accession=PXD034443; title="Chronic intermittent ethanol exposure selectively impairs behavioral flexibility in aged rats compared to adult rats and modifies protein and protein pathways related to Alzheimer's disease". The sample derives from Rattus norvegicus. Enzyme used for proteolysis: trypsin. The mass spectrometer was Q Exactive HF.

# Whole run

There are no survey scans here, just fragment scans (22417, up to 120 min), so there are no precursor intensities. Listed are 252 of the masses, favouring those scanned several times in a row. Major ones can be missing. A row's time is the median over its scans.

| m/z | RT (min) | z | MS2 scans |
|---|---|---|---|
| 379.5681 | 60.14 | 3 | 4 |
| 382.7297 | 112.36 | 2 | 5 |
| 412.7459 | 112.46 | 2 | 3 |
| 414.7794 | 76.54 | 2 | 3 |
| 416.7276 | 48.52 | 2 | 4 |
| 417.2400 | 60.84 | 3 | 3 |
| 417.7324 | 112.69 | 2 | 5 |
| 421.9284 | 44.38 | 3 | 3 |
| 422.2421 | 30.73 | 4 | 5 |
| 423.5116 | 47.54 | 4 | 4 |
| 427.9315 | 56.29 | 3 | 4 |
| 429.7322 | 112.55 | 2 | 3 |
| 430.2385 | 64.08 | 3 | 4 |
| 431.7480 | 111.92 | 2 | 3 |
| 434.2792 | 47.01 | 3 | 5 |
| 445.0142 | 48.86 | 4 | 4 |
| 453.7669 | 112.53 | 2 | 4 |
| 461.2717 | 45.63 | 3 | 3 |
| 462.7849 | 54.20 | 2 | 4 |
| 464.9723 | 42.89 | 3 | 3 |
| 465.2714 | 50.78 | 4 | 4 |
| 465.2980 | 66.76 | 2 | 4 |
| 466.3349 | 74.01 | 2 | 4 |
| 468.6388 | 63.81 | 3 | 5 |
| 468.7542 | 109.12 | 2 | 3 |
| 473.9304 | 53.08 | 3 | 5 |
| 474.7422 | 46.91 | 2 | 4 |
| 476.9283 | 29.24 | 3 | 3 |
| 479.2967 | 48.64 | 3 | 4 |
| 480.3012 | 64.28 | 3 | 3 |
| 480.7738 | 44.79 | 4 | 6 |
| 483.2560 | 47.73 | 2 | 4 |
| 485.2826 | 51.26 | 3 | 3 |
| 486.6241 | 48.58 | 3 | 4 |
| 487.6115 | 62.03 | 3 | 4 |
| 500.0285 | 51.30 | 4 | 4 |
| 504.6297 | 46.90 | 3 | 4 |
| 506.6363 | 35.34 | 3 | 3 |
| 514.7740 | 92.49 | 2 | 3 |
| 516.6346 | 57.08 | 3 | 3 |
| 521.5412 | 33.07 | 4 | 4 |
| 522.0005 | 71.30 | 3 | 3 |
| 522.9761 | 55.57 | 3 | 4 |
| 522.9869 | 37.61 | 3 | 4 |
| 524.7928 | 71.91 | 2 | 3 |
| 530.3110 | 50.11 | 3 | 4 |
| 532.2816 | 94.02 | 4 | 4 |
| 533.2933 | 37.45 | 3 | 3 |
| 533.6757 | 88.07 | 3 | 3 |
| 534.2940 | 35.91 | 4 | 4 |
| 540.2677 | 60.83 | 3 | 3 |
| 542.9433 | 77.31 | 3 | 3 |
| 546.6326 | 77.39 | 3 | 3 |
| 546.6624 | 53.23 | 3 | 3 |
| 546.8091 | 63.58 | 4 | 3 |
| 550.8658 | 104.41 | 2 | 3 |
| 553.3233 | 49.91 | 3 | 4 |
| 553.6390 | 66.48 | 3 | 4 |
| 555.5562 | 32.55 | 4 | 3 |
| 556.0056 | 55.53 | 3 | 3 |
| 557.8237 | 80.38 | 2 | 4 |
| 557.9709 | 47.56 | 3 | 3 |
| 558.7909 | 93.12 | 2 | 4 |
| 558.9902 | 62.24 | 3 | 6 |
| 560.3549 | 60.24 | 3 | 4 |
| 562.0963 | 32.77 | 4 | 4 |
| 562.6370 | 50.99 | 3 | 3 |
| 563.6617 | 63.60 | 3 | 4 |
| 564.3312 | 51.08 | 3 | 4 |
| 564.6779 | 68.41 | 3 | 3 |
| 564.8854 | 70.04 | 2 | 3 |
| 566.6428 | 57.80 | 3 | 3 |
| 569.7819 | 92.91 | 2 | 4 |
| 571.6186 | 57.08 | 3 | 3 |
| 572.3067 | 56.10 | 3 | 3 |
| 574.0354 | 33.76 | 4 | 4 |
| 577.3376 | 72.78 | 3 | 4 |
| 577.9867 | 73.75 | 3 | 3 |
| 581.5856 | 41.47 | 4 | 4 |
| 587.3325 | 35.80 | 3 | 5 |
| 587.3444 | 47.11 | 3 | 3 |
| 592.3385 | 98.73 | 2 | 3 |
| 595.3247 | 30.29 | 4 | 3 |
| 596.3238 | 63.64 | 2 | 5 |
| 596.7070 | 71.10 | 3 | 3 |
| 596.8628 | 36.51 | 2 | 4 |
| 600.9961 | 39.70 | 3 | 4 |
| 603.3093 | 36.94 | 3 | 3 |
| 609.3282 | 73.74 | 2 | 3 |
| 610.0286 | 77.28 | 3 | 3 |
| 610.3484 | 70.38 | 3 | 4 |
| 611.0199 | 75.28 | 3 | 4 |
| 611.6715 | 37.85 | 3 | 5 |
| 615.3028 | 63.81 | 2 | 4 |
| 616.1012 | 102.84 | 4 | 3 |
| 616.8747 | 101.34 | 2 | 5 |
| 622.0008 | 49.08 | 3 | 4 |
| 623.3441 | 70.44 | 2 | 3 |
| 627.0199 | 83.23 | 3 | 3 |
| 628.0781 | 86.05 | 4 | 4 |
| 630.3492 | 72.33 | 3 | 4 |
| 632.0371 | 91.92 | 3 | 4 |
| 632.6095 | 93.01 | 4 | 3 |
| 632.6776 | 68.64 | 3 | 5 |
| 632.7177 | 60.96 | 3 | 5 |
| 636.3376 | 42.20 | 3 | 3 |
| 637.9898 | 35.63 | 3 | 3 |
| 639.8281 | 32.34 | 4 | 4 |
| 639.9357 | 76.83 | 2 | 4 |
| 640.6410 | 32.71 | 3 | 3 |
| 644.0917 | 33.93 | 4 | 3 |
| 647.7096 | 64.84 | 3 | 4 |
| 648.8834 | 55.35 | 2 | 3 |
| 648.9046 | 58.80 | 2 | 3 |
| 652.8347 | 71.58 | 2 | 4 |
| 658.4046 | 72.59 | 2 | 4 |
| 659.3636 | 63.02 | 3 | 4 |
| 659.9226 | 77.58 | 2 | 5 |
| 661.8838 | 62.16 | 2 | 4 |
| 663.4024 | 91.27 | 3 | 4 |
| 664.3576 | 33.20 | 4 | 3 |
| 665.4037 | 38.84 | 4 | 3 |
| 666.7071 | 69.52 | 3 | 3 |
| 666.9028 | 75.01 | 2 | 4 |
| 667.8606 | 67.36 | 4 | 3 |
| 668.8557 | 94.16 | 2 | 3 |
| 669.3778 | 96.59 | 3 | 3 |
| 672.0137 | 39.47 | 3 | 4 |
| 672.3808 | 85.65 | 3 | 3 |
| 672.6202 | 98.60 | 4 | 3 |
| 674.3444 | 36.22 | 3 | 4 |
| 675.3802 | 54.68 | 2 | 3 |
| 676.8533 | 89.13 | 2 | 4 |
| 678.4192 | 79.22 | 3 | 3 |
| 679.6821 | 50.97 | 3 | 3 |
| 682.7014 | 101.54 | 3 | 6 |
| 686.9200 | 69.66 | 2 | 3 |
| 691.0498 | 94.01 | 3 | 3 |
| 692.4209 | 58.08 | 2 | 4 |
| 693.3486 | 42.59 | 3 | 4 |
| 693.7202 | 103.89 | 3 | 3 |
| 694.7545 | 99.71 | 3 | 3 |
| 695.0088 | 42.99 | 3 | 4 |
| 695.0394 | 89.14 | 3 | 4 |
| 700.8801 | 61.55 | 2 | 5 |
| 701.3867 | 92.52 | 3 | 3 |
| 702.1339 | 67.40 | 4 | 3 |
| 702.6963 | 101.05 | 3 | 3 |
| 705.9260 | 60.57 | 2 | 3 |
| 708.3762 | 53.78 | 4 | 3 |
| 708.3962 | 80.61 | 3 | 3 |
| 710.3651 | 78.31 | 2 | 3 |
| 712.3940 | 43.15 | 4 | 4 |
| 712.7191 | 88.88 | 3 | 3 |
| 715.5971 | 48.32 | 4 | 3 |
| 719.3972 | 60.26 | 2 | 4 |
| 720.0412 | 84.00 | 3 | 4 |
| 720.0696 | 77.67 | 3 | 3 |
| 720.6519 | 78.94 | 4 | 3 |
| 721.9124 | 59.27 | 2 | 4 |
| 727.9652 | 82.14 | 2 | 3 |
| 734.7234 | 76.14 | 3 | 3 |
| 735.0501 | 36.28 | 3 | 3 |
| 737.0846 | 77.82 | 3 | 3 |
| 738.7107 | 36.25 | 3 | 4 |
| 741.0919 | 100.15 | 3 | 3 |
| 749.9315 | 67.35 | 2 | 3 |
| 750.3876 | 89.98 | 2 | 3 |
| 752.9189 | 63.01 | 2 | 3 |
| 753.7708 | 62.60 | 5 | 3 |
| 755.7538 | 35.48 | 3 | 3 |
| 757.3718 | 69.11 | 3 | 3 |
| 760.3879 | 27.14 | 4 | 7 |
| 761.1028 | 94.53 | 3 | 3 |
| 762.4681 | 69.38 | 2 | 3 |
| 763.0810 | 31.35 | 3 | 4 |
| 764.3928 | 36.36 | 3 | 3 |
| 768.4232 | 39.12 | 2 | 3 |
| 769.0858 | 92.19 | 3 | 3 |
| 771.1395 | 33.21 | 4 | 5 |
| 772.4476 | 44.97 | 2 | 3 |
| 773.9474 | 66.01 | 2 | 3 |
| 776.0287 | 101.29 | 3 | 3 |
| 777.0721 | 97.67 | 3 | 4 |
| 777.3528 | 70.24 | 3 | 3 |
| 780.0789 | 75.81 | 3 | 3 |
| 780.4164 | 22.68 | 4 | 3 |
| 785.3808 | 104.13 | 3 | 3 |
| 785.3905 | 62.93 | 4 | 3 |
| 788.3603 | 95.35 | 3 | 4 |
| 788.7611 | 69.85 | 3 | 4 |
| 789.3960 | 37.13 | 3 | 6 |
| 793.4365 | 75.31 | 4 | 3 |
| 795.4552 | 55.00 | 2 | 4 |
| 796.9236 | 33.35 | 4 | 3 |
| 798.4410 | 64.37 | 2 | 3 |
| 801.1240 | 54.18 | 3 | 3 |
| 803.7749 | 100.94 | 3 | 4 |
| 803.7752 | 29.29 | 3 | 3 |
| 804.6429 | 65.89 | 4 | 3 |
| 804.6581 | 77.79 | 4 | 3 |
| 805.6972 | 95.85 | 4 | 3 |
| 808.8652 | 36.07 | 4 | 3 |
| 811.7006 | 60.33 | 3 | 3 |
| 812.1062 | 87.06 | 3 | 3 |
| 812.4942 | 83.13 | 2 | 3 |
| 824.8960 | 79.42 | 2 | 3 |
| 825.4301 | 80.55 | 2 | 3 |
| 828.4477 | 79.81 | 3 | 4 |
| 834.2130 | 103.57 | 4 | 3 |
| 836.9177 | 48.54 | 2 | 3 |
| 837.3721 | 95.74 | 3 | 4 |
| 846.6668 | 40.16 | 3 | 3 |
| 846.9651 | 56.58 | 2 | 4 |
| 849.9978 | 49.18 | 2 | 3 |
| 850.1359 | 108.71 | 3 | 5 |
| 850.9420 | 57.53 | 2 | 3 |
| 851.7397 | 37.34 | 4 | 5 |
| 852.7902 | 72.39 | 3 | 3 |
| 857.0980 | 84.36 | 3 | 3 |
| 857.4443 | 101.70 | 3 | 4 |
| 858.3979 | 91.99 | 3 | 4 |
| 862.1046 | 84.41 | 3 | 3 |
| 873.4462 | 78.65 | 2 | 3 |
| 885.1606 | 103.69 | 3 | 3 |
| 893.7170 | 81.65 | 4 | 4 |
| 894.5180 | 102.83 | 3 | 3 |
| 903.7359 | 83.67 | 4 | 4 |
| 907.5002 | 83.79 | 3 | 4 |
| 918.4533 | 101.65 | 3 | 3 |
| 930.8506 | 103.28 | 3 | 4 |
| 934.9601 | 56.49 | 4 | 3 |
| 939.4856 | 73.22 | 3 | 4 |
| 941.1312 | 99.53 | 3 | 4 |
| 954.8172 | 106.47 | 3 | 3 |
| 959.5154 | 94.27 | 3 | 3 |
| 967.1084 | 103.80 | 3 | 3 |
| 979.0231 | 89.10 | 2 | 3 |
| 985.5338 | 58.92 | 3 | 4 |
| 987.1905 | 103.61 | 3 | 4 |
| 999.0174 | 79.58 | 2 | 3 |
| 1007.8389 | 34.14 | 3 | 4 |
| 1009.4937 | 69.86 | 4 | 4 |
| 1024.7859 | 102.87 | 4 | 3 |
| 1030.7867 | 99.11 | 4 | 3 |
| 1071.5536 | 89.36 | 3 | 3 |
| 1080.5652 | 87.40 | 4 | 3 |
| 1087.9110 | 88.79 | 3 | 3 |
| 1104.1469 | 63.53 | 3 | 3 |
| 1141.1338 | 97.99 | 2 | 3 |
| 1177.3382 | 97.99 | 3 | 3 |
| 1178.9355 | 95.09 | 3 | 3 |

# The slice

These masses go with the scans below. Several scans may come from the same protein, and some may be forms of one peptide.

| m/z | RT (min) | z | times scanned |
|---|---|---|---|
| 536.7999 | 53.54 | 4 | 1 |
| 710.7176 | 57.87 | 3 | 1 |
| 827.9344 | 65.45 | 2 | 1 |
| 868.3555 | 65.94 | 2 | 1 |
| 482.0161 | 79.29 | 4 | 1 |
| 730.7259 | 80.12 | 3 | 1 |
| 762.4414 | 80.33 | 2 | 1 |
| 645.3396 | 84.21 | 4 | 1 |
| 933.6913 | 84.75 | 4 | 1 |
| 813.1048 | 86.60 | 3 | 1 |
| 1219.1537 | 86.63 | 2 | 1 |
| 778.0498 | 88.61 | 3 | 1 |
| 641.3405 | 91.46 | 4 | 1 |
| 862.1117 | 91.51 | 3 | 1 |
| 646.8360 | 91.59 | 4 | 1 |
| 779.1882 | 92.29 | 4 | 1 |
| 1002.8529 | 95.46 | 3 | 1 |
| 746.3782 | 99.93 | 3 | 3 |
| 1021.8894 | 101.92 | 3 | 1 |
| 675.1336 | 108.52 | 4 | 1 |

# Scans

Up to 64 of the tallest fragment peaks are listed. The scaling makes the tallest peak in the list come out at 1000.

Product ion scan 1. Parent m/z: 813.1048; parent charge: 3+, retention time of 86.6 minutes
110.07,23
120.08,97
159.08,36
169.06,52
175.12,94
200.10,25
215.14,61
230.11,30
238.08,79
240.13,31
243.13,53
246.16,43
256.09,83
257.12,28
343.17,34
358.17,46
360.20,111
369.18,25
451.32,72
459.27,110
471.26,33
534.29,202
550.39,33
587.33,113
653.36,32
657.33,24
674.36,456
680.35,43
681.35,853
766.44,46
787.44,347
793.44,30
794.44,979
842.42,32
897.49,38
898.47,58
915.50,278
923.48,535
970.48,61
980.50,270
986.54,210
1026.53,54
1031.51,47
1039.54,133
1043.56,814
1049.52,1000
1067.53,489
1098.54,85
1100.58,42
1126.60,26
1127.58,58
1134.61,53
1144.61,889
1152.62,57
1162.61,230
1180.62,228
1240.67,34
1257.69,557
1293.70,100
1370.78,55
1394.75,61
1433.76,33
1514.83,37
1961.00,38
Candidate sequences: {"(tmtpro)-GGDFLEGSIITGAQLSQVNAR": "firm"}
Matched peaks: 175.12 [y(1)], 246.16 [y(2)], 360.20 [y(3)], 459.27 [y(4)], 587.33 [y(5)], 674.36 [y(6)], 787.44 [y(7)], 915.50 [y(8)], 986.54 [y(9)], 1043.56 [y(10)], 1144.61 [y(11)], 1257.69 [y(12)], 1370.78 [y(13)], 1514.83 [y(15)], 534.29 [b(3)], 681.35 [b(4)], 794.44 [b(5)], 923.48 [b(6)], 980.50 [b(7)], 1067.53 [b(8)], 1180.62 [b(9)], 1293.70 [b(10)], 1394.75 [b(11)], 343.17 [y(3)-NH3], 657.33 [y(6)-NH3], 897.49 [y(8)-H2O], 898.47 [y(8)-NH3], 1026.53 [y(10)-NH3], 1126.60 [y(11)-H2O], 1127.58 [y(11)-NH3], 1240.67 [y(12)-NH3], 1049.52 [b(8)-H2O], 1162.61 [b(9)-H2O], 1433.76 [b(12)-H2O], 653.36 [a(4)], 766.44 [a(5)], 1039.54 [a(8)], 1152.62 [a(9)], 159.08 [int. TG], 200.10 [int. AQ], 215.14 [int. IT], 230.11 [int. TGA], 243.13 [int. LE], 257.12 [int. GAQ], 358.17 [int. TGAQ], 120.08 [immonium F]

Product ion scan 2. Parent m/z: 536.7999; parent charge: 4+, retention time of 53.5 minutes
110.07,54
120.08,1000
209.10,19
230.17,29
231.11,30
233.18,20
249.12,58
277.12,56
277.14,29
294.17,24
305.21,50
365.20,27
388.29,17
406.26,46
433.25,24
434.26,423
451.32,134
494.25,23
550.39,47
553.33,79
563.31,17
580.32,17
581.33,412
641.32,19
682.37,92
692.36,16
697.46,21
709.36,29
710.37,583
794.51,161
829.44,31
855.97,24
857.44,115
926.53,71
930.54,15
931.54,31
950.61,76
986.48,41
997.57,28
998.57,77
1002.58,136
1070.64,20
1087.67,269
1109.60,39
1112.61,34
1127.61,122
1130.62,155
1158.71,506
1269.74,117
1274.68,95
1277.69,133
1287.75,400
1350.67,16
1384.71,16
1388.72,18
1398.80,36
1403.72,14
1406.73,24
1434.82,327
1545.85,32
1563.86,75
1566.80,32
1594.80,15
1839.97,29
Candidate sequences: {"(tmtpro)-EFEFEAHRPFVK(tmtpro)": "firm"}
Matched peaks: 451.32 [y(1)], 550.39 [y(2)], 697.46 [y(3)], 794.51 [y(4)], 950.61 [y(5)], 1087.67 [y(6)], 1158.71 [y(7)], 1287.75 [y(8)], 1434.82 [y(9)], 1563.86 [y(10)], 855.97 [y(11)++], 434.26 [b(1)], 581.33 [b(2)], 710.37 [b(3)], 857.44 [b(4)], 986.48 [b(5)], 1350.67 [b(8)], 1594.80 [b(10)], 1070.64 [y(6)-NH3], 1269.74 [y(8)-H2O], 1545.85 [y(10)-H2O], 563.31 [b(2)-H2O], 692.36 [b(3)-H2O], 406.26 [a(1)], 553.33 [a(2)], 682.37 [a(3)], 829.44 [a(4)], 1566.80 [a(10)], 209.10 [int. AH], 249.12 [int. FE-CO], 277.12 [int. FE], 294.17 [int. HR], 365.20 [int. AHR], 494.25 [int. EAHR], 110.07 [immonium H], 120.08 [immonium F], 305.21 [tag ion]

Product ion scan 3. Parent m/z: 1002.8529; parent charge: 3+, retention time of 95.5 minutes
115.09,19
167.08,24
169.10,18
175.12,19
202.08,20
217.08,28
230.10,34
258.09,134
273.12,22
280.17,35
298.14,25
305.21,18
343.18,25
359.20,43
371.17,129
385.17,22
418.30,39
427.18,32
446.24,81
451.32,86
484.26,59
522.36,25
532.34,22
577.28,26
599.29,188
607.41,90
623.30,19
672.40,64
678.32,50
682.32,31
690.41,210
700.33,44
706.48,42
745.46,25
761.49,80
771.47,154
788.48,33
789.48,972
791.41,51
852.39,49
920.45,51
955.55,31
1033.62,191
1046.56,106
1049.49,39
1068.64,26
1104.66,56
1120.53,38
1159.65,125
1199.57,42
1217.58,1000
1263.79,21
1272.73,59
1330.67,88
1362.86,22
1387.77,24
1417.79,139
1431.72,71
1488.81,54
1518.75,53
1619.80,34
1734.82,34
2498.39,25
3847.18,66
Candidate sequences: {"(tmtpro)-LNGTVPC(cam)LLDTSTIPAEELTMSPSR": "firm"}
Matched peaks: 175.12 [y(1)], 359.20 [y(3)], 446.24 [y(4)], 577.28 [y(5)], 678.32 [y(6)], 791.41 [y(7)], 920.45 [y(8)], 1049.49 [y(9)], 1120.53 [y(10)], 1217.58 [y(11)], 1330.67 [y(12)], 1431.72 [y(13)], 1518.75 [y(14)], 1619.80 [y(15)], 1734.82 [y(16)], 418.30 [b(1)], 532.34 [b(2)], 690.41 [b(4)], 789.48 [b(5)], 1046.56 [b(7)], 1159.65 [b(8)], 1272.73 [b(9)], 1387.77 [b(10)], 1488.81 [b(11)], 1199.57 [y(11)-H2O], 672.40 [b(4)-H2O], 771.47 [b(5)-H2O], 761.49 [a(5)], 169.10 [int. PA], 217.08 [int. DT], 230.10 [int. PC(cam)-CO], 258.09 [int. PC(cam)], 273.12 [int. NGT], 298.14 [int. PAE], 371.17 [int. PC(cam)L], 427.18 [int. PAEE], 484.26 [int. PC(cam)LL], 599.29 [int. PC(cam)LLD], 700.33 [int. PC(cam)LLDT], 305.21 [tag ion]

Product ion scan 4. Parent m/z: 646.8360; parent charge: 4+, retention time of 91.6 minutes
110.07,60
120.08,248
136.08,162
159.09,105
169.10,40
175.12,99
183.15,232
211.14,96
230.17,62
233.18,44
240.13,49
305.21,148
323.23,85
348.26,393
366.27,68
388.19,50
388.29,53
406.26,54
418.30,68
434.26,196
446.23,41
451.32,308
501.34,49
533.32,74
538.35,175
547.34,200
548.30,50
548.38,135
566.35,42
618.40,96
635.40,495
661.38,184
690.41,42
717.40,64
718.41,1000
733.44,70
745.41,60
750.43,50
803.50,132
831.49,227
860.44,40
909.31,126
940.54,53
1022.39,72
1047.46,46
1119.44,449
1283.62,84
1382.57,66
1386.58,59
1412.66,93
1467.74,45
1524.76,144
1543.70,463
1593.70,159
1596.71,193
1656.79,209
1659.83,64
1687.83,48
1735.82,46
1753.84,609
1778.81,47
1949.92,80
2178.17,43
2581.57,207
Candidate sequences: {"(tmtpro)-ELNGLPIMESNYFDPSK(tmtpro) plus a sodium ion in place of a proton (+21.982 Da), site not determined": "good"}
Matched peaks: 451.32 [y(1)], 538.35 [y(2)], 635.40 [y(3)], 750.43 [y(4)], 1412.66 [y(9)], 1543.70 [y(10)], 1656.79 [y(11)], 1753.84 [y(12)], 434.26 [b(1)], 547.34 [b(2)], 661.38 [b(3)], 718.41 [b(4)], 831.49 [b(5)], 1524.76 [b(11)], 1687.83 [b(12)], 1949.92 [b(14)], 1735.82 [y(12)-H2O], 406.26 [a(1)], 690.41 [a(4)], 803.50 [a(5)], 1659.83 [a(12)], 183.15 [int. LP-CO], 211.14 [int. LP], 120.08 [immonium F], 136.08 [immonium Y], 305.21 [tag ion]

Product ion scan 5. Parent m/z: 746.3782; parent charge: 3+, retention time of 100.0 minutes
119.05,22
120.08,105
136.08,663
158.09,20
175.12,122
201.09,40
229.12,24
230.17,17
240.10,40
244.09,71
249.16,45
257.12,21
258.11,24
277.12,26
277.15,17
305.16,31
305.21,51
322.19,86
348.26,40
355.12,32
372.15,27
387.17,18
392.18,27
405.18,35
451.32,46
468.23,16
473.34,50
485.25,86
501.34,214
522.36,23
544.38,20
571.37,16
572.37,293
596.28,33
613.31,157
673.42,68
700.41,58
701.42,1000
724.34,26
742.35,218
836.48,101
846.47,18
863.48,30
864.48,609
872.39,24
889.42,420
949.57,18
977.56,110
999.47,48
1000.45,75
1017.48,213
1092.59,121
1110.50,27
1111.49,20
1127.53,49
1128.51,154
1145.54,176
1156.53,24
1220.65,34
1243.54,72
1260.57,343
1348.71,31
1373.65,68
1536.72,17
Candidate sequences: {"(tmtpro)-PVAEYIDQQFEQYFR": "firm"}
Matched peaks: 175.12 [y(1)], 322.19 [y(2)], 485.25 [y(3)], 613.31 [y(4)], 742.35 [y(5)], 889.42 [y(6)], 1017.48 [y(7)], 1145.54 [y(8)], 1260.57 [y(9)], 1373.65 [y(10)], 1536.72 [y(11)], 501.34 [b(2)], 572.37 [b(3)], 701.42 [b(4)], 864.48 [b(5)], 977.56 [b(6)], 1092.59 [b(7)], 1220.65 [b(8)], 1348.71 [b(9)], 158.09 [y(1)-NH3], 305.16 [y(2)-NH3], 468.23 [y(3)-NH3], 596.28 [y(4)-NH3], 724.34 [y(5)-H2O], 872.39 [y(6)-NH3], 999.47 [y(7)-H2O], 1000.45 [y(7)-NH3], 1127.53 [y(8)-H2O], 1128.51 [y(8)-NH3], 1243.54 [y(9)-NH3], 846.47 [b(5)-H2O], 473.34 [a(2)], 544.38 [a(3)], 673.42 [a(4)], 836.48 [a(5)], 949.57 [a(6)], 201.09 [int. AE], 229.12 [int. ID], 240.10 [int. EQ-H2O], 244.09 [int. DQ], 249.16 [int. YI-CO], 257.12 [int. QQ], 258.11 [int. EQ], 277.12 [int. FE], 277.15 [int. YI], 372.15 [int. DQQ], 387.17 [int. QFE-H2O], 392.18 [int. YID], 405.18 [int. QFE], 120.08 [immonium F], 136.08 [immonium Y], 305.21 [tag ion]

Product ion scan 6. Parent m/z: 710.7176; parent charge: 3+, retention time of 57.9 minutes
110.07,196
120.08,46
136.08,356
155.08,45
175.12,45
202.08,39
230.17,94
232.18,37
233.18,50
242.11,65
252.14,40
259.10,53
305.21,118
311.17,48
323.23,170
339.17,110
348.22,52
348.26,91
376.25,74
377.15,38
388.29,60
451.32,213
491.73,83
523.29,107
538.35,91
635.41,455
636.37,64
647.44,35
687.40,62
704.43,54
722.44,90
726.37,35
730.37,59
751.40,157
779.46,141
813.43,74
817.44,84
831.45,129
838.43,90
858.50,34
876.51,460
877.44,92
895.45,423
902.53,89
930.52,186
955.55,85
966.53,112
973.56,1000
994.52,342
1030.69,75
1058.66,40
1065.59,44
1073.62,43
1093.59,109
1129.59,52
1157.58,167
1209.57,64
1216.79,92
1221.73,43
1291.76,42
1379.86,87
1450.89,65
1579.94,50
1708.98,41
Candidate sequences: {"(tmtpro)-AM(ox)LDSGVYPPGSPSK(tmtpro)": "firm"}
Matched peaks: 451.32 [y(1)], 538.35 [y(2)], 635.41 [y(3)], 722.44 [y(4)], 779.46 [y(5)], 876.51 [y(6)], 973.56 [y(7)], 376.25 [b(1)], 523.29 [b(2)], 636.37 [b(3)], 751.40 [b(4)], 838.43 [b(5)], 895.45 [b(6)], 994.52 [b(7)], 1157.58 [b(8)], 704.43 [y(4)-H2O], 858.50 [y(6)-H2O], 955.55 [y(7)-H2O], 687.40 [b(4)-CH4SO], 831.45 [b(6)-CH4SO], 877.44 [b(6)-H2O], 930.52 [b(7)-CH4SO], 1093.59 [b(8)-CH4SO], 348.26 [a(1)], 966.53 [a(7)], 1129.59 [a(8)], 155.08 [int. PG], 242.11 [int. PGS], 252.14 [int. PPG], 339.17 [int. PPGS], 136.08 [immonium Y], 305.21 [tag ion]

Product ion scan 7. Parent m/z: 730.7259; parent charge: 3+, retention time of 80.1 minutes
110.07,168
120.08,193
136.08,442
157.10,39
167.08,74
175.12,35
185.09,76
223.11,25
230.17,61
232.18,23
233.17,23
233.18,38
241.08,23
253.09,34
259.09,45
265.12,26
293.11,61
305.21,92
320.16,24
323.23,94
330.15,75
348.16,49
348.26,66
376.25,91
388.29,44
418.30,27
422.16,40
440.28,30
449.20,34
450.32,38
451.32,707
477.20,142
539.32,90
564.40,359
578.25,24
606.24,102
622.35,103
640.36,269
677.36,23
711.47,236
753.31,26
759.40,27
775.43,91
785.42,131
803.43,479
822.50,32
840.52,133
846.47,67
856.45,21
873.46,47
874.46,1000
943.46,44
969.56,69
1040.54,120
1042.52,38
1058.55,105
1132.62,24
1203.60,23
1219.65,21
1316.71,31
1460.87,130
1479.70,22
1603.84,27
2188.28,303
Candidate sequences: {"(tmtpro)-AYTYAPSYEEFIK(tmtpro)": "firm"}
Matched peaks: 451.32 [y(1)], 564.40 [y(2)], 711.47 [y(3)], 840.52 [y(4)], 969.56 [y(5)], 1132.62 [y(6)], 1219.65 [y(7)], 1316.71 [y(8)], 376.25 [b(1)], 539.32 [b(2)], 640.36 [b(3)], 803.43 [b(4)], 874.46 [b(5)], 1058.55 [b(7)], 1479.70 [b(10)], 822.50 [y(4)-H2O], 622.35 [b(3)-H2O], 785.42 [b(4)-H2O], 856.45 [b(5)-H2O], 1040.54 [b(7)-H2O], 1203.60 [b(8)-H2O], 348.26 [a(1)], 775.43 [a(4)], 846.47 [a(5)], 157.10 [int. PS-CO], 167.08 [int. PS-H2O], 185.09 [int. PS], 241.08 [int. EE-H2O], 259.09 [int. EE], 265.12 [int. YT], 293.11 [int. YE], 330.15 [int. PSY-H2O], 348.16 [int. PSY], 422.16 [int. YEE], 477.20 [int. PSYE], 606.24 [int. PSYEE], 753.31 [int. PSYEEF], 120.08 [immonium F], 136.08 [immonium Y], 305.21 [tag ion]

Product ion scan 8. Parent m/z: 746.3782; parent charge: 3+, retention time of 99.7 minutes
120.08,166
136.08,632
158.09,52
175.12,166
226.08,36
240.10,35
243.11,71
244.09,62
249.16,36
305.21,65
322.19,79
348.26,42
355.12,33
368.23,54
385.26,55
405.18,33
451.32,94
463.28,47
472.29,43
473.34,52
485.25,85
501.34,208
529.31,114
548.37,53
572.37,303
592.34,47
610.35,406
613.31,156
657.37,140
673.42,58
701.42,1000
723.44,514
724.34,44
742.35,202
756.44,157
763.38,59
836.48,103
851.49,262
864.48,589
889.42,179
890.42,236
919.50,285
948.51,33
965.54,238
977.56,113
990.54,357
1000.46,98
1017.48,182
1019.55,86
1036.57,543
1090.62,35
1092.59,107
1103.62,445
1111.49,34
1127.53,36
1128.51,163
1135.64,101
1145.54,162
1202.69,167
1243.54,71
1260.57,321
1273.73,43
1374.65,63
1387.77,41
The same precursor as scan 5 and at about the same time. The peaks in common include that scan's y(2), y(3), y(4), y(5), y(6), y(7), y(8) and y(9).
Candidate sequences: {"(tmtpro)-PVAEYIDQQFEQYFR": "firm"}
Matched peaks: 175.12 [y(1)], 322.19 [y(2)], 485.25 [y(3)], 613.31 [y(4)], 742.35 [y(5)], 889.42 [y(6)], 1017.48 [y(7)], 1145.54 [y(8)], 1260.57 [y(9)], 501.34 [b(2)], 572.37 [b(3)], 701.42 [b(4)], 864.48 [b(5)], 977.56 [b(6)], 1092.59 [b(7)], 158.09 [y(1)-NH3], 724.34 [y(5)-H2O], 1000.46 [y(7)-NH3], 1127.53 [y(8)-H2O], 1128.51 [y(8)-NH3], 1243.54 [y(9)-NH3], 473.34 [a(2)], 673.42 [a(4)], 836.48 [a(5)], 244.09 [int. DQ], 405.18 [int. QFE], 120.08 [immonium F], 136.08 [immonium Y], 305.21 [tag ion]

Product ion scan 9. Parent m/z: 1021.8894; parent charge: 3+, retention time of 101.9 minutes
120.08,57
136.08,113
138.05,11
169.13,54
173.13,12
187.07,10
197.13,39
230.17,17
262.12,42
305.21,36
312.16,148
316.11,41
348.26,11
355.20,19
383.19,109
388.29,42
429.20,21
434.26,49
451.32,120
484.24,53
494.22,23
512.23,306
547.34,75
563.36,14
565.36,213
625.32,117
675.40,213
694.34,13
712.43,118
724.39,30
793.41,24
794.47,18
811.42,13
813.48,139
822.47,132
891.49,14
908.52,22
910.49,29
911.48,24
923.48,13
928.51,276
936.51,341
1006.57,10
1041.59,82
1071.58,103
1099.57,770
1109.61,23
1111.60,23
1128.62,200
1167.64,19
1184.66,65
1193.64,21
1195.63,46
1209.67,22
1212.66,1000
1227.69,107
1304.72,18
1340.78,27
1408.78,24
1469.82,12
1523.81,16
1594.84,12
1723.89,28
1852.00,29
Candidate sequences: {"(tmtpro)-ELQFNYIPVDAEIVSIDTFNK(tmtpro)": "firm"}
Matched peaks: 451.32 [y(1)], 565.36 [y(2)], 712.43 [y(3)], 813.48 [y(4)], 928.51 [y(5)], 1041.59 [y(6)], 1128.62 [y(7)], 1227.69 [y(8)], 1340.78 [y(9)], 1469.82 [y(10)], 1852.00 [y(14)], 434.26 [b(1)], 547.34 [b(2)], 675.40 [b(3)], 822.47 [b(4)], 936.51 [b(5)], 1099.57 [b(6)], 1212.66 [b(7)], 1408.78 [b(9)], 1523.81 [b(10)], 1594.84 [b(11)], 1723.89 [b(12)], 910.49 [y(5)-H2O], 911.48 [y(5)-NH3], 1111.60 [y(7)-NH3], 1209.67 [y(8)-H2O], 1195.63 [b(7)-NH3], 794.47 [a(4)], 908.52 [a(5)], 1071.58 [a(6)], 1184.66 [a(7)], 169.13 [int. PV-CO], 187.07 [int. DA], 197.13 [int. PV], 262.12 [int. FN], 312.16 [int. PVD], 316.11 [int. DAE], 383.19 [int. PVDA], 429.20 [int. DAEI], 512.23 [int. PVDAE], 625.32 [int. PVDAEI], 120.08 [immonium F], 136.08 [immonium Y], 305.21 [tag ion]

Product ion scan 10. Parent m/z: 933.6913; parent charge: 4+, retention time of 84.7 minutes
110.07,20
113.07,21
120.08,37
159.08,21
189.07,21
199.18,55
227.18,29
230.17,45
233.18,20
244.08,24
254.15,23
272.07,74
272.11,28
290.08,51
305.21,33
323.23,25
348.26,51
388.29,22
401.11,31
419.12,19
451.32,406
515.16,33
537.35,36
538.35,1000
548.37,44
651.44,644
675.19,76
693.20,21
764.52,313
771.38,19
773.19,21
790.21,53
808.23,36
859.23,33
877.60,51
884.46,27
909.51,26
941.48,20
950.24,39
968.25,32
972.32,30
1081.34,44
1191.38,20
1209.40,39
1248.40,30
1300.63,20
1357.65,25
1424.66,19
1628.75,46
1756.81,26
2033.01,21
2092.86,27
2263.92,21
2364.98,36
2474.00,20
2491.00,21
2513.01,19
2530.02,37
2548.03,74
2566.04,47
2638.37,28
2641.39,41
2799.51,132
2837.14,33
Candidate sequences: {"EC(cam)ENC(cam)DC(cam)LQGFQLTHSLGGGTGSGMGTLLISK(tmtpro)": "firm"}
Matched peaks: 451.32 [y(1)], 538.35 [y(2)], 651.44 [y(3)], 764.52 [y(4)], 877.60 [y(5)], 290.08 [b(2)], 419.12 [b(3)], 693.20 [b(5)], 808.23 [b(6)], 968.25 [b(7)], 1081.34 [b(8)], 1209.40 [b(9)], 2092.86 [b(17)], 2263.92 [b(20)], 2364.98 [b(21)], 2566.04 [b(24)], 272.07 [b(2)-H2O], 401.11 [b(3)-H2O], 515.16 [b(4)-H2O], 675.19 [b(5)-H2O], 790.21 [b(6)-H2O], 950.24 [b(7)-H2O], 1191.38 [b(9)-H2O], 1248.40 [b(10)-H2O], 2491.00 [b(23)-H2O], 2548.03 [b(24)-H2O], 2837.14 [b(27)-H2O], 159.08 [int. GT], 189.07 [int. GM], 199.18 [int. LL-CO], 227.18 [int. LL], 110.07 [immonium H], 120.08 [immonium F], 305.21 [tag ion]

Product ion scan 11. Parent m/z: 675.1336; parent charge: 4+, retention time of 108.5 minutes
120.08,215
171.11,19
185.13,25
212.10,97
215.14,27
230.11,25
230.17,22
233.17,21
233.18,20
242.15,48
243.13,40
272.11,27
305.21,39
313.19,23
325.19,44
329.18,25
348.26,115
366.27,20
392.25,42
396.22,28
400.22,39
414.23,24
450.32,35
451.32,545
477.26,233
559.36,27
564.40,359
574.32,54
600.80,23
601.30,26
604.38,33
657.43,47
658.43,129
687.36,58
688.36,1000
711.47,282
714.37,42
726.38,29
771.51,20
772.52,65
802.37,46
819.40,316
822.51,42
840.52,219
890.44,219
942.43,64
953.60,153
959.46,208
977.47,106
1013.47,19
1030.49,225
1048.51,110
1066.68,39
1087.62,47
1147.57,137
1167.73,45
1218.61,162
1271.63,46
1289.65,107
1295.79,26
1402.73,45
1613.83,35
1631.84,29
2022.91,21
Candidate sequences: {"(tmtpro)-GDPNMASAVAAIQTLLEFLK(tmtpro)": "firm"}
Matched peaks: 451.32 [y(1)], 564.40 [y(2)], 711.47 [y(3)], 840.52 [y(4)], 953.60 [y(5)], 1066.68 [y(6)], 1167.73 [y(7)], 1295.79 [y(8)], 477.26 [b(2)], 574.32 [b(3)], 688.36 [b(4)], 819.40 [b(5)], 890.44 [b(6)], 977.47 [b(7)], 1048.51 [b(8)], 1147.57 [b(9)], 1218.61 [b(10)], 1289.65 [b(11)], 1402.73 [b(12)], 1631.84 [b(14)], 822.51 [y(4)-H2O], 802.37 [b(5)-NH3], 959.46 [b(7)-H2O], 1030.49 [b(8)-H2O], 1271.63 [b(11)-H2O], 1613.83 [b(14)-H2O], 171.11 [int. AV], 185.13 [int. AI], 212.10 [int. PN], 215.14 [int. TL], 230.11 [int. QT], 242.15 [int. IQ], 243.13 [int. LE], 313.19 [int. AIQ], 329.18 [int. ASAV], 414.23 [int. AIQT], 120.08 [immonium F], 305.21 [tag ion]

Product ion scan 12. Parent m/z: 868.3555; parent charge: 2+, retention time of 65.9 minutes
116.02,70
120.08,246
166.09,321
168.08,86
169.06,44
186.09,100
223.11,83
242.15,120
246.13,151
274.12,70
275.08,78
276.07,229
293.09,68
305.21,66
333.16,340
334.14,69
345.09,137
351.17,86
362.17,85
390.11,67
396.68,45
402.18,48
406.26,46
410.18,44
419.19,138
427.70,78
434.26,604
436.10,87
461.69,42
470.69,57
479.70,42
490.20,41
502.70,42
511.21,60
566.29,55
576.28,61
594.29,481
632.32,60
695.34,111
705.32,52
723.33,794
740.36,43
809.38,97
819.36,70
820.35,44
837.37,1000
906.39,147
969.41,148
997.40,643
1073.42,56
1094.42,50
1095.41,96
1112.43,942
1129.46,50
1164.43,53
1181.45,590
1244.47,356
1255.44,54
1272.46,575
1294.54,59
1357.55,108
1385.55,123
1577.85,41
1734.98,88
Candidate sequences: {"(tmtpro)-EC(cam)ENC(cam)DC(cam)LQGF": "firm"}
Matched peaks: 166.09 [y(1)], 223.11 [y(2)], 351.17 [y(3)], 434.26 [b(1)], 594.29 [b(2)], 723.33 [b(3)], 837.37 [b(4)], 997.40 [b(5)], 1112.43 [b(6)], 1272.46 [b(7)], 1385.55 [b(8)], 333.16 [y(3)-H2O], 334.14 [y(3)-NH3], 576.28 [b(2)-H2O], 705.32 [b(3)-H2O], 819.36 [b(4)-H2O], 820.35 [b(4)-NH3], 1094.42 [b(6)-H2O], 1095.41 [b(6)-NH3], 1255.44 [b(7)-NH3], 406.26 [a(1)], 566.29 [a(2)], 695.34 [a(3)], 809.38 [a(4)], 969.41 [a(5)], 1244.47 [a(7)], 1357.55 [a(8)], 186.09 [int. QG], 242.15 [int. LQ], 246.13 [int. C(cam)L-CO], 274.12 [int. C(cam)L], 275.08 [int. NC(cam)], 276.07 [int. C(cam)D], 390.11 [int. NC(cam)D], 402.18 [int. C(cam)LQ], 436.10 [int. C(cam)DC(cam)], 120.08 [immonium F], 305.21 [tag ion]

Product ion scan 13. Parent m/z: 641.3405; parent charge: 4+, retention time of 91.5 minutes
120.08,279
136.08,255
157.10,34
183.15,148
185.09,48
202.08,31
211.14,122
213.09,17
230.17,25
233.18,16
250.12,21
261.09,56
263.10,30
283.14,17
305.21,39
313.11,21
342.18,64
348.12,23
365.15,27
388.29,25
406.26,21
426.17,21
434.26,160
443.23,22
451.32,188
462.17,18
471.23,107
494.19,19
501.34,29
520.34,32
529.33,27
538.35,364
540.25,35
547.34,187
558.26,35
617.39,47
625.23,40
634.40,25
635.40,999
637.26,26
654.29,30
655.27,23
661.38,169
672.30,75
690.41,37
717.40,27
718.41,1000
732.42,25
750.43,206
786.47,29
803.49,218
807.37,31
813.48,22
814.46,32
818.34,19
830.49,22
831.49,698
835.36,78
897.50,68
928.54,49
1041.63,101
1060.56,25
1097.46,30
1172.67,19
Compared with scan 4, the neutral mass is about 21.98 Da lighter. Recurring here: that scan's b(2), b(3), b(4), b(5), y(1), y(2), y(3) and y(4).
Candidate sequences: {"(tmtpro)-ELNGLPIMESNYFDPSK(tmtpro)": "firm"}
Matched peaks: 451.32 [y(1)], 538.35 [y(2)], 635.40 [y(3)], 750.43 [y(4)], 897.50 [y(5)], 1060.56 [y(6)], 434.26 [b(1)], 547.34 [b(2)], 661.38 [b(3)], 718.41 [b(4)], 831.49 [b(5)], 928.54 [b(6)], 1041.63 [b(7)], 1172.67 [b(8)], 520.34 [y(2)-H2O], 617.39 [y(3)-H2O], 732.42 [y(4)-H2O], 529.33 [b(2)-H2O], 813.48 [b(5)-H2O], 814.46 [b(5)-NH3], 406.26 [a(1)], 690.41 [a(4)], 803.49 [a(5)], 157.10 [int. PS-CO], 183.15 [int. LP-CO], 185.09 [int. PS], 202.08 [int. SN], 211.14 [int. LP], 213.09 [int. DP], 261.09 [int. ME], 263.10 [int. FD], 342.18 [int. PIM], 348.12 [int. MES], 365.15 [int. SNY], 426.17 [int. YFD], 462.17 [int. MESN], 471.23 [int. PIME], 494.19 [int. ESNY], 558.26 [int. PIMES], 672.30 [int. PIMESN], 120.08 [immonium F], 136.08 [immonium Y], 305.21 [tag ion]

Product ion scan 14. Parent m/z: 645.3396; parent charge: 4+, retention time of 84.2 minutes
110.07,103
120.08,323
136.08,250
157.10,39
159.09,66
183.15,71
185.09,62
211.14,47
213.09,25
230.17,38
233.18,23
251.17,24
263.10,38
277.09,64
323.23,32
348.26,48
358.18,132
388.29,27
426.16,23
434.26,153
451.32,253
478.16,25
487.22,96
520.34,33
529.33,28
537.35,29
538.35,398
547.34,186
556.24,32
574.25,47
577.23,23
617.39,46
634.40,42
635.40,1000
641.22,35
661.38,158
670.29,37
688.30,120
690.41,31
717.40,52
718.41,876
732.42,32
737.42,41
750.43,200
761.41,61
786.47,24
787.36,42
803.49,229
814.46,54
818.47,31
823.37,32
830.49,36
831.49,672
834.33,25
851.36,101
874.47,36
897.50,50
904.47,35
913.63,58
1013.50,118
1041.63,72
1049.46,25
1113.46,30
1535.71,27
Against scan 13, this peptide measures about 16.00 Da heavier. The peaks in common include scan 13's b(4), b(5), b(7), y(1), y(2), y(3), y(4) and y(5).
Candidate sequences: {"(tmtpro)-ELNGLPIM(ox)ESNYFDPSK(tmtpro)": "firm"}
Matched peaks: 451.32 [y(1)], 538.35 [y(2)], 635.40 [y(3)], 750.43 [y(4)], 897.50 [y(5)], 434.26 [b(1)], 547.34 [b(2)], 661.38 [b(3)], 718.41 [b(4)], 831.49 [b(5)], 1041.63 [b(7)], 520.34 [y(2)-H2O], 617.39 [y(3)-H2O], 732.42 [y(4)-H2O], 529.33 [b(2)-H2O], 814.46 [b(5)-NH3], 690.41 [a(4)], 803.49 [a(5)], 157.10 [int. PS-CO], 183.15 [int. LP-CO], 185.09 [int. PS], 211.14 [int. LP], 213.09 [int. DP], 263.10 [int. FD], 277.09 [int. M(ox)E], 358.18 [int. PIM(ox)], 426.16 [int. YFD], 478.16 [int. M(ox)ESN], 487.22 [int. PIM(ox)E], 574.25 [int. PIM(ox)ES], 688.30 [int. PIM(ox)ESN], 120.08 [immonium F], 136.08 [immonium Y]

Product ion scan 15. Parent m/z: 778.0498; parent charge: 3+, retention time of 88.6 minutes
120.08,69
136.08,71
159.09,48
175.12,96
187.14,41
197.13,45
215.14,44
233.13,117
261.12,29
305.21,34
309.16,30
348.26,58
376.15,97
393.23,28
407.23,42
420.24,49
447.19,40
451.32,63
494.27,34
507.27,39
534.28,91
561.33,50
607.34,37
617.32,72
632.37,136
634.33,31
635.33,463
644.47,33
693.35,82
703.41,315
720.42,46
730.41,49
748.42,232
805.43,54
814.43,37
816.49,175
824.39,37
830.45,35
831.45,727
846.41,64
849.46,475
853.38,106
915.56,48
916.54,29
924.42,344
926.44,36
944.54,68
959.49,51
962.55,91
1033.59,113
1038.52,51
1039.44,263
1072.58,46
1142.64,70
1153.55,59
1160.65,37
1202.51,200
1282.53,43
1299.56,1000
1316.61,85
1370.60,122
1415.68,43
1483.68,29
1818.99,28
Candidate sequences: {"(tmtpro)-DNTLTLAPYDAC(cam)WNAFR": "firm"}
Matched peaks: 175.12 [y(1)], 393.23 [y(3)], 507.27 [y(4)], 693.35 [y(5)], 853.38 [y(6)], 924.42 [y(7)], 1039.44 [y(8)], 1202.51 [y(9)], 1299.56 [y(10)], 1370.60 [y(11)], 1483.68 [y(12)], 420.24 [b(1)], 534.28 [b(2)], 635.33 [b(3)], 748.42 [b(4)], 849.46 [b(5)], 962.55 [b(6)], 1033.59 [b(7)], 1282.53 [y(10)-NH3], 617.32 [b(3)-H2O], 730.41 [b(4)-H2O], 831.45 [b(5)-H2O], 944.54 [b(6)-H2O], 607.34 [a(3)], 720.42 [a(4)], 187.14 [int. TL-CO], 197.13 [int. TL-H2O], 215.14 [int. TL], 233.13 [int. PY-CO], 261.12 [int. PY], 376.15 [int. PYD], 447.19 [int. APYD], 120.08 [immonium F], 136.08 [immonium Y], 159.09 [immonium W], 305.21 [tag ion]
Further peaks fit a co-eluting peptide: (tmtpro)-GAQAAIVVYDITNTDTFAR (3+), giving 494.27 [y(4)], 561.33 [b(3)], 632.37 [b(4)], 703.41 [b(5)], 816.49 [b(6)], 824.39 [y(7)], 915.56 [b(7)], 1038.52 [y(9)], 1153.55 [y(10)], 1316.61 [y(11)], 1415.68 [y(12)]

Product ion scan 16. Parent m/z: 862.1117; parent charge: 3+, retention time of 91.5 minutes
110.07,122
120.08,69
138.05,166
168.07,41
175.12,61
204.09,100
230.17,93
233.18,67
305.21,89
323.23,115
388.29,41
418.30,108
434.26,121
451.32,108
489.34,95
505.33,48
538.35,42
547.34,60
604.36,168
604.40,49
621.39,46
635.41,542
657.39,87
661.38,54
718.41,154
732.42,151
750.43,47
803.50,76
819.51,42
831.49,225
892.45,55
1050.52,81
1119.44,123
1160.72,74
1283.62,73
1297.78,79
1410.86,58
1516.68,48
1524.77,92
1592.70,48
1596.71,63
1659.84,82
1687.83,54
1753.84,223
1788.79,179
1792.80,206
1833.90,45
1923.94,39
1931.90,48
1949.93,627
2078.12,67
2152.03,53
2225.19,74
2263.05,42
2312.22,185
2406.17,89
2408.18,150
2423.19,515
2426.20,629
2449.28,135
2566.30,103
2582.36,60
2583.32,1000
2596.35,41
The same neutral mass as scan 4, at another charge and at about the same time. Recurring here: scan 4's b(11), b(12), b(14), y(1), y(2), y(3), y(4) and y(12).
Candidate sequences: {"(tmtpro)-ELNGLPIMESNYFDPSK(tmtpro) with a sodium ion in place of a proton (+21.982 Da) (unlocalised)": "good"}
Matched peaks: 451.32 [y(1)], 538.35 [y(2)], 635.41 [y(3)], 750.43 [y(4)], 1753.84 [y(12)], 1923.94 [y(14)], 434.26 [b(1)], 547.34 [b(2)], 661.38 [b(3)], 718.41 [b(4)], 831.49 [b(5)], 1524.77 [b(11)], 1687.83 [b(12)], 1949.93 [b(14)], 732.42 [y(4)-H2O], 1931.90 [b(14)-H2O], 803.50 [a(5)], 1659.84 [a(12)], 120.08 [immonium F], 305.21 [tag ion]

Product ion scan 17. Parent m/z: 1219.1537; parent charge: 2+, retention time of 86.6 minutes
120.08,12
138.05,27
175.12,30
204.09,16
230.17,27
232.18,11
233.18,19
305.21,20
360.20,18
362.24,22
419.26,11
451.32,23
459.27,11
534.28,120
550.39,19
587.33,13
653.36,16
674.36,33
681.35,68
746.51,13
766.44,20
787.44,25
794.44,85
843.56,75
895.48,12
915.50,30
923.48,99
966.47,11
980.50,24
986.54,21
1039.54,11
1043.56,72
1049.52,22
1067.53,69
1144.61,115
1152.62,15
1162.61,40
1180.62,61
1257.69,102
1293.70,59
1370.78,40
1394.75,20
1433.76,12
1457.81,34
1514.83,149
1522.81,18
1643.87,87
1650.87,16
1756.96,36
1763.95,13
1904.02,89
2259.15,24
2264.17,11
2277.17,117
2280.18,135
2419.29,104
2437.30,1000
The same neutral mass as scan 1, in a different charge state and at about the same time. Recurring here: scan 1's y(7), y(8), y(9), y(10), y(11), y(12), y(13) and y(15).
Candidate sequences: {"(tmtpro)-GGDFLEGSIITGAQLSQVNAR": "firm"}
Matched peaks: 175.12 [y(1)], 360.20 [y(3)], 459.27 [y(4)], 587.33 [y(5)], 674.36 [y(6)], 787.44 [y(7)], 915.50 [y(8)], 986.54 [y(9)], 1043.56 [y(10)], 1144.61 [y(11)], 1257.69 [y(12)], 1370.78 [y(13)], 1457.81 [y(14)], 1514.83 [y(15)], 1643.87 [y(16)], 1756.96 [y(17)], 1904.02 [y(18)], 362.24 [b(1)], 419.26 [b(2)], 534.28 [b(3)], 681.35 [b(4)], 794.44 [b(5)], 923.48 [b(6)], 980.50 [b(7)], 1067.53 [b(8)], 1180.62 [b(9)], 1293.70 [b(10)], 1394.75 [b(11)], 1522.81 [b(13)], 1650.87 [b(14)], 1763.95 [b(15)], 1049.52 [b(8)-H2O], 1162.61 [b(9)-H2O], 1433.76 [b(12)-H2O], 653.36 [a(4)], 766.44 [a(5)], 895.48 [a(6)], 1039.54 [a(8)], 1152.62 [a(9)], 2437.30 [p], 120.08 [immonium F], 305.21 [tag ion]

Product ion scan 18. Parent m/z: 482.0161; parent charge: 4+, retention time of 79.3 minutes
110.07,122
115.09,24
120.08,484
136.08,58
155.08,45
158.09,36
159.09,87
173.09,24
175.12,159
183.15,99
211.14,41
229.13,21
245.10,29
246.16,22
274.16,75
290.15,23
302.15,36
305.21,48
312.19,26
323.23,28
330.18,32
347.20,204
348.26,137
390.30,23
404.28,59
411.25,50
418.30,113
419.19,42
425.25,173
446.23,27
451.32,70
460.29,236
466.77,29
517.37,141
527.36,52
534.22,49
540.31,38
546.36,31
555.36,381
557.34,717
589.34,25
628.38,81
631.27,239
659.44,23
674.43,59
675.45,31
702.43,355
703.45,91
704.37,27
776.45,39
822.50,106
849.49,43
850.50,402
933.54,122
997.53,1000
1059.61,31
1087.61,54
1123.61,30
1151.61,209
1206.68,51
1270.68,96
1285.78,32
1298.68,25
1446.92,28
Candidate sequences: {"(tmtpro)-LHFFM(ox)PGFAPLTAR": "firm"}
Matched peaks: 175.12 [y(1)], 246.16 [y(2)], 347.20 [y(3)], 460.29 [y(4)], 557.34 [y(5)], 628.38 [y(6)], 418.30 [b(1)], 555.36 [b(2)], 702.43 [b(3)], 849.49 [b(4)], 425.25 [b(4)++], 158.09 [y(1)-NH3], 229.13 [y(2)-NH3], 330.18 [y(3)-NH3], 540.31 [y(5)-NH3], 390.30 [a(1)], 527.36 [a(2)], 674.43 [a(3)], 155.08 [int. PG], 173.09 [int. TA], 183.15 [int. PL-CO], 211.14 [int. PL], 245.10 [int. M(ox)P], 302.15 [int. PGF], 312.19 [int. PLT], 110.07 [immonium H], 120.08 [immonium F], 305.21 [tag ion]

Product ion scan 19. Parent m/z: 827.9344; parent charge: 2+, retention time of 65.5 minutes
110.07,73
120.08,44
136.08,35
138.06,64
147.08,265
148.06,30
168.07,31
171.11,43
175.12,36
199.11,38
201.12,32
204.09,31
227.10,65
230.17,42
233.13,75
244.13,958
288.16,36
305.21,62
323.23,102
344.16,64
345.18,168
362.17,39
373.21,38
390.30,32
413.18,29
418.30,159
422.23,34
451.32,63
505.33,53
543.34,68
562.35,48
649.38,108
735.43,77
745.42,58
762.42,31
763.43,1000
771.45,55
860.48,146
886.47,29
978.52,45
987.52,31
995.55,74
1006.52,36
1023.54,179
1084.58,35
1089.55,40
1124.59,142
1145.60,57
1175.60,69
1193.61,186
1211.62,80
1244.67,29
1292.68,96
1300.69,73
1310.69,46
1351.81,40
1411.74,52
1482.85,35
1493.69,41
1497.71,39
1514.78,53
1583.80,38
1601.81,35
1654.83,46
Candidate sequences: {"(tmtpro)-LSGSNPYTSVTPQ": "firm"}
Matched peaks: 147.08 [y(1)], 244.13 [y(2)], 345.18 [y(3)], 418.30 [b(1)], 505.33 [b(2)], 562.35 [b(3)], 649.38 [b(4)], 763.43 [b(5)], 860.48 [b(6)], 1023.54 [b(7)], 1124.59 [b(8)], 1211.62 [b(9)], 1310.69 [b(10)], 1411.74 [b(11)], 227.10 [y(2)-NH3], 745.42 [b(5)-H2O], 1006.52 [b(7)-NH3], 1193.61 [b(9)-H2O], 1292.68 [b(10)-H2O], 390.30 [a(1)], 735.43 [a(5)], 995.55 [a(7)], 171.11 [int. TP-CO], 199.11 [int. TP], 201.12 [int. VT], 288.16 [int. TSV], 344.16 [int. PYT-H2O], 362.17 [int. PYT], 136.08 [immonium Y], 305.21 [tag ion]

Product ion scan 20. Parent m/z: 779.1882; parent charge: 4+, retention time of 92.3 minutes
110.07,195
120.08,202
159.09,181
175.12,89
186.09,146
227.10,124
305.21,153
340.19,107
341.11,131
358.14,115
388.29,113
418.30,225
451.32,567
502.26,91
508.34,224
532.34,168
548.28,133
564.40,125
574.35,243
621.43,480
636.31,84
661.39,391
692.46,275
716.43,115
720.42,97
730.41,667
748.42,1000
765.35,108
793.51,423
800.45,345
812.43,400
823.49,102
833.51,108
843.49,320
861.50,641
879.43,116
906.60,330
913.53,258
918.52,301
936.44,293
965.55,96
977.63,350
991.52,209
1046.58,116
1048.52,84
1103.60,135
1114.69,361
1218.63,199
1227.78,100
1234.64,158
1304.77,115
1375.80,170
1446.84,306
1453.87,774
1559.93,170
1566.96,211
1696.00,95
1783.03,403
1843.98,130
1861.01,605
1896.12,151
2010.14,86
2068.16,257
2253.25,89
Candidate sequences: {"(tmtpro)-INESIGQGDLSELPELHALTAGLK(tmtpro)": "firm"}
Matched peaks: 451.32 [y(1)], 564.40 [y(2)], 621.43 [y(3)], 692.46 [y(4)], 793.51 [y(5)], 906.60 [y(6)], 977.63 [y(7)], 1114.69 [y(8)], 1227.78 [y(9)], 1453.87 [y(11)], 1566.96 [y(12)], 1696.00 [y(13)], 1783.03 [y(14)], 1896.12 [y(15)], 2068.16 [y(17)], 2253.25 [y(19)], 418.30 [b(1)], 532.34 [b(2)], 661.39 [b(3)], 748.42 [b(4)], 861.50 [b(5)], 918.52 [b(6)], 1046.58 [b(7)], 1103.60 [b(8)], 1218.63 [b(9)], 730.41 [b(4)-H2O], 843.49 [b(5)-H2O], 720.42 [a(4)], 833.51 [a(5)], 186.09 [int. GQ], 227.10 [int. PE], 340.19 [int. ELP], 358.14 [int. GQGD], 548.28 [int. PELHA], 110.07 [immonium H], 305.21 [tag ion]

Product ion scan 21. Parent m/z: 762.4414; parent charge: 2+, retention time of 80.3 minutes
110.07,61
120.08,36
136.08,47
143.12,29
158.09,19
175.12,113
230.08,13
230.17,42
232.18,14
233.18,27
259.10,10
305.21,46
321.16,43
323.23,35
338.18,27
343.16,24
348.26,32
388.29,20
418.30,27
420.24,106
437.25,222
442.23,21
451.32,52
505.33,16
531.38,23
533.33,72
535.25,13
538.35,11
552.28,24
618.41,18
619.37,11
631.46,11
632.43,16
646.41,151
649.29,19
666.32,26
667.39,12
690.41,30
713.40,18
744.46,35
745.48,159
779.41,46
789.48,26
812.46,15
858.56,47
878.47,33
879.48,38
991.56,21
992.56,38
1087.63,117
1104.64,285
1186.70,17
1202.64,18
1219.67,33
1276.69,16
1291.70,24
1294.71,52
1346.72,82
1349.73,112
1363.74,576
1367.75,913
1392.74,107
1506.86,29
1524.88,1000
Candidate sequences: {"(tmtpro)-DLIVLNDVYR": "firm"}
Matched peaks: 175.12 [y(1)], 338.18 [y(2)], 437.25 [y(3)], 552.28 [y(4)], 666.32 [y(5)], 779.41 [y(6)], 878.47 [y(7)], 991.56 [y(8)], 1104.64 [y(9)], 420.24 [b(1)], 533.33 [b(2)], 646.41 [b(3)], 745.48 [b(4)], 858.56 [b(5)], 1087.63 [b(7)], 1186.70 [b(8)], 158.09 [y(1)-NH3], 321.16 [y(2)-NH3], 535.25 [y(4)-NH3], 649.29 [y(5)-NH3], 505.33 [a(2)], 618.41 [a(3)], 343.16 [int. LND], 442.23 [int. VLND], 136.08 [immonium Y], 305.21 [tag ion]

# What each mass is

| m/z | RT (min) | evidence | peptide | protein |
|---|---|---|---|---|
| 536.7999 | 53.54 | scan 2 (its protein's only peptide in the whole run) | (tmtpro)-EFEFEAHRPFVK(tmtpro) | Scn3b (rests on one peptide) |
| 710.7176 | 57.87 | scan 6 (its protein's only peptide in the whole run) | (tmtpro)-AM(ox)LDSGVYPPGSPSK(tmtpro) | Snapin (rests on one peptide) |
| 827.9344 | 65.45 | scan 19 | (tmtpro)-LSGSNPYTSVTPQ | Actn4 |
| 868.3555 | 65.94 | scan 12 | (tmtpro)-EC(cam)ENC(cam)DC(cam)LQGF | Tubb3 |
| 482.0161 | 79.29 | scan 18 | (tmtpro)-LHFFM(ox)PGFAPLTAR | Tubb3 |
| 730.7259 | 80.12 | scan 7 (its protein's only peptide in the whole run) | (tmtpro)-AYTYAPSYEEFIK(tmtpro) | Snx25 (rests on one peptide) |
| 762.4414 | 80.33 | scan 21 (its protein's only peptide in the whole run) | (tmtpro)-DLIVLNDVYR | Anpep (rests on one peptide) |
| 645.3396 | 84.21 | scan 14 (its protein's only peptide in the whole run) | (tmtpro)-ELNGLPIM(ox)ESNYFDPSK(tmtpro) | Ndufb11 (rests on one peptide) |
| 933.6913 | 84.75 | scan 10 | EC(cam)ENC(cam)DC(cam)LQGFQLTHSLGGGTGSGMGTLLISK(tmtpro) | Tubb3 |
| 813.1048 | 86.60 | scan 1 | (tmtpro)-GGDFLEGSIITGAQLSQVNAR | Acox1 |
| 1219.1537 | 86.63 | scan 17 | (tmtpro)-GGDFLEGSIITGAQLSQVNAR | Acox1 |
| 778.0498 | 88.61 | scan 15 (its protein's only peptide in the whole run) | (tmtpro)-DNTLTLAPYDAC(cam)WNAFR | Eif2b3 (rests on one peptide) |
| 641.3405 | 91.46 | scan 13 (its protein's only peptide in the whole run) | (tmtpro)-ELNGLPIMESNYFDPSK(tmtpro) | Ndufb11 (rests on one peptide) |
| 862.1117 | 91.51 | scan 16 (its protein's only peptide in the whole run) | (tmtpro)-ELNGLPIMESNYFDPSK(tmtpro) plus a sodium ion in place of a proton (+21.982 Da), site not determined | Ndufb11 (rests on one peptide) |
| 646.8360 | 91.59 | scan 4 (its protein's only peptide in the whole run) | (tmtpro)-ELNGLPIMESNYFDPSK(tmtpro) with a sodium ion in place of a proton (+21.982 Da) (unlocalised) | Ndufb11 (rests on one peptide) |
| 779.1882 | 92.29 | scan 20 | (tmtpro)-INESIGQGDLSELPELHALTAGLK(tmtpro) | Acox1 |
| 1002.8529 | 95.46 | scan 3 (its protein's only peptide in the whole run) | (tmtpro)-LNGTVPC(cam)LLDTSTIPAEELTMSPSR | Strada (rests on one peptide) |
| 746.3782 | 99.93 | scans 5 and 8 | (tmtpro)-PVAEYIDQQFEQYFR | Septin4 |
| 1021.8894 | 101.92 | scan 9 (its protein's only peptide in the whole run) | (tmtpro)-ELQFNYIPVDAEIVSIDTFNK(tmtpro) | Kptn (rests on one peptide) |
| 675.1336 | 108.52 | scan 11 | (tmtpro)-GDPNMASAVAAIQTLLEFLK(tmtpro) | Eif2b1 |

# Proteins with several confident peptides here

- Scans 1, 17 and 20: 2 peptides of Peroxisomal acyl-coenzyme A oxidase 1 (Acox1, P07872). These scans cover residues 355-378 and 571-591 of its 661 residues.
- Scans 10, 12 and 18: 3 peptides of Tubulin beta-3 chain (Tubb3, Q4QRB4). These scans cover residues 123-154 and 263-276 of its 450 residues.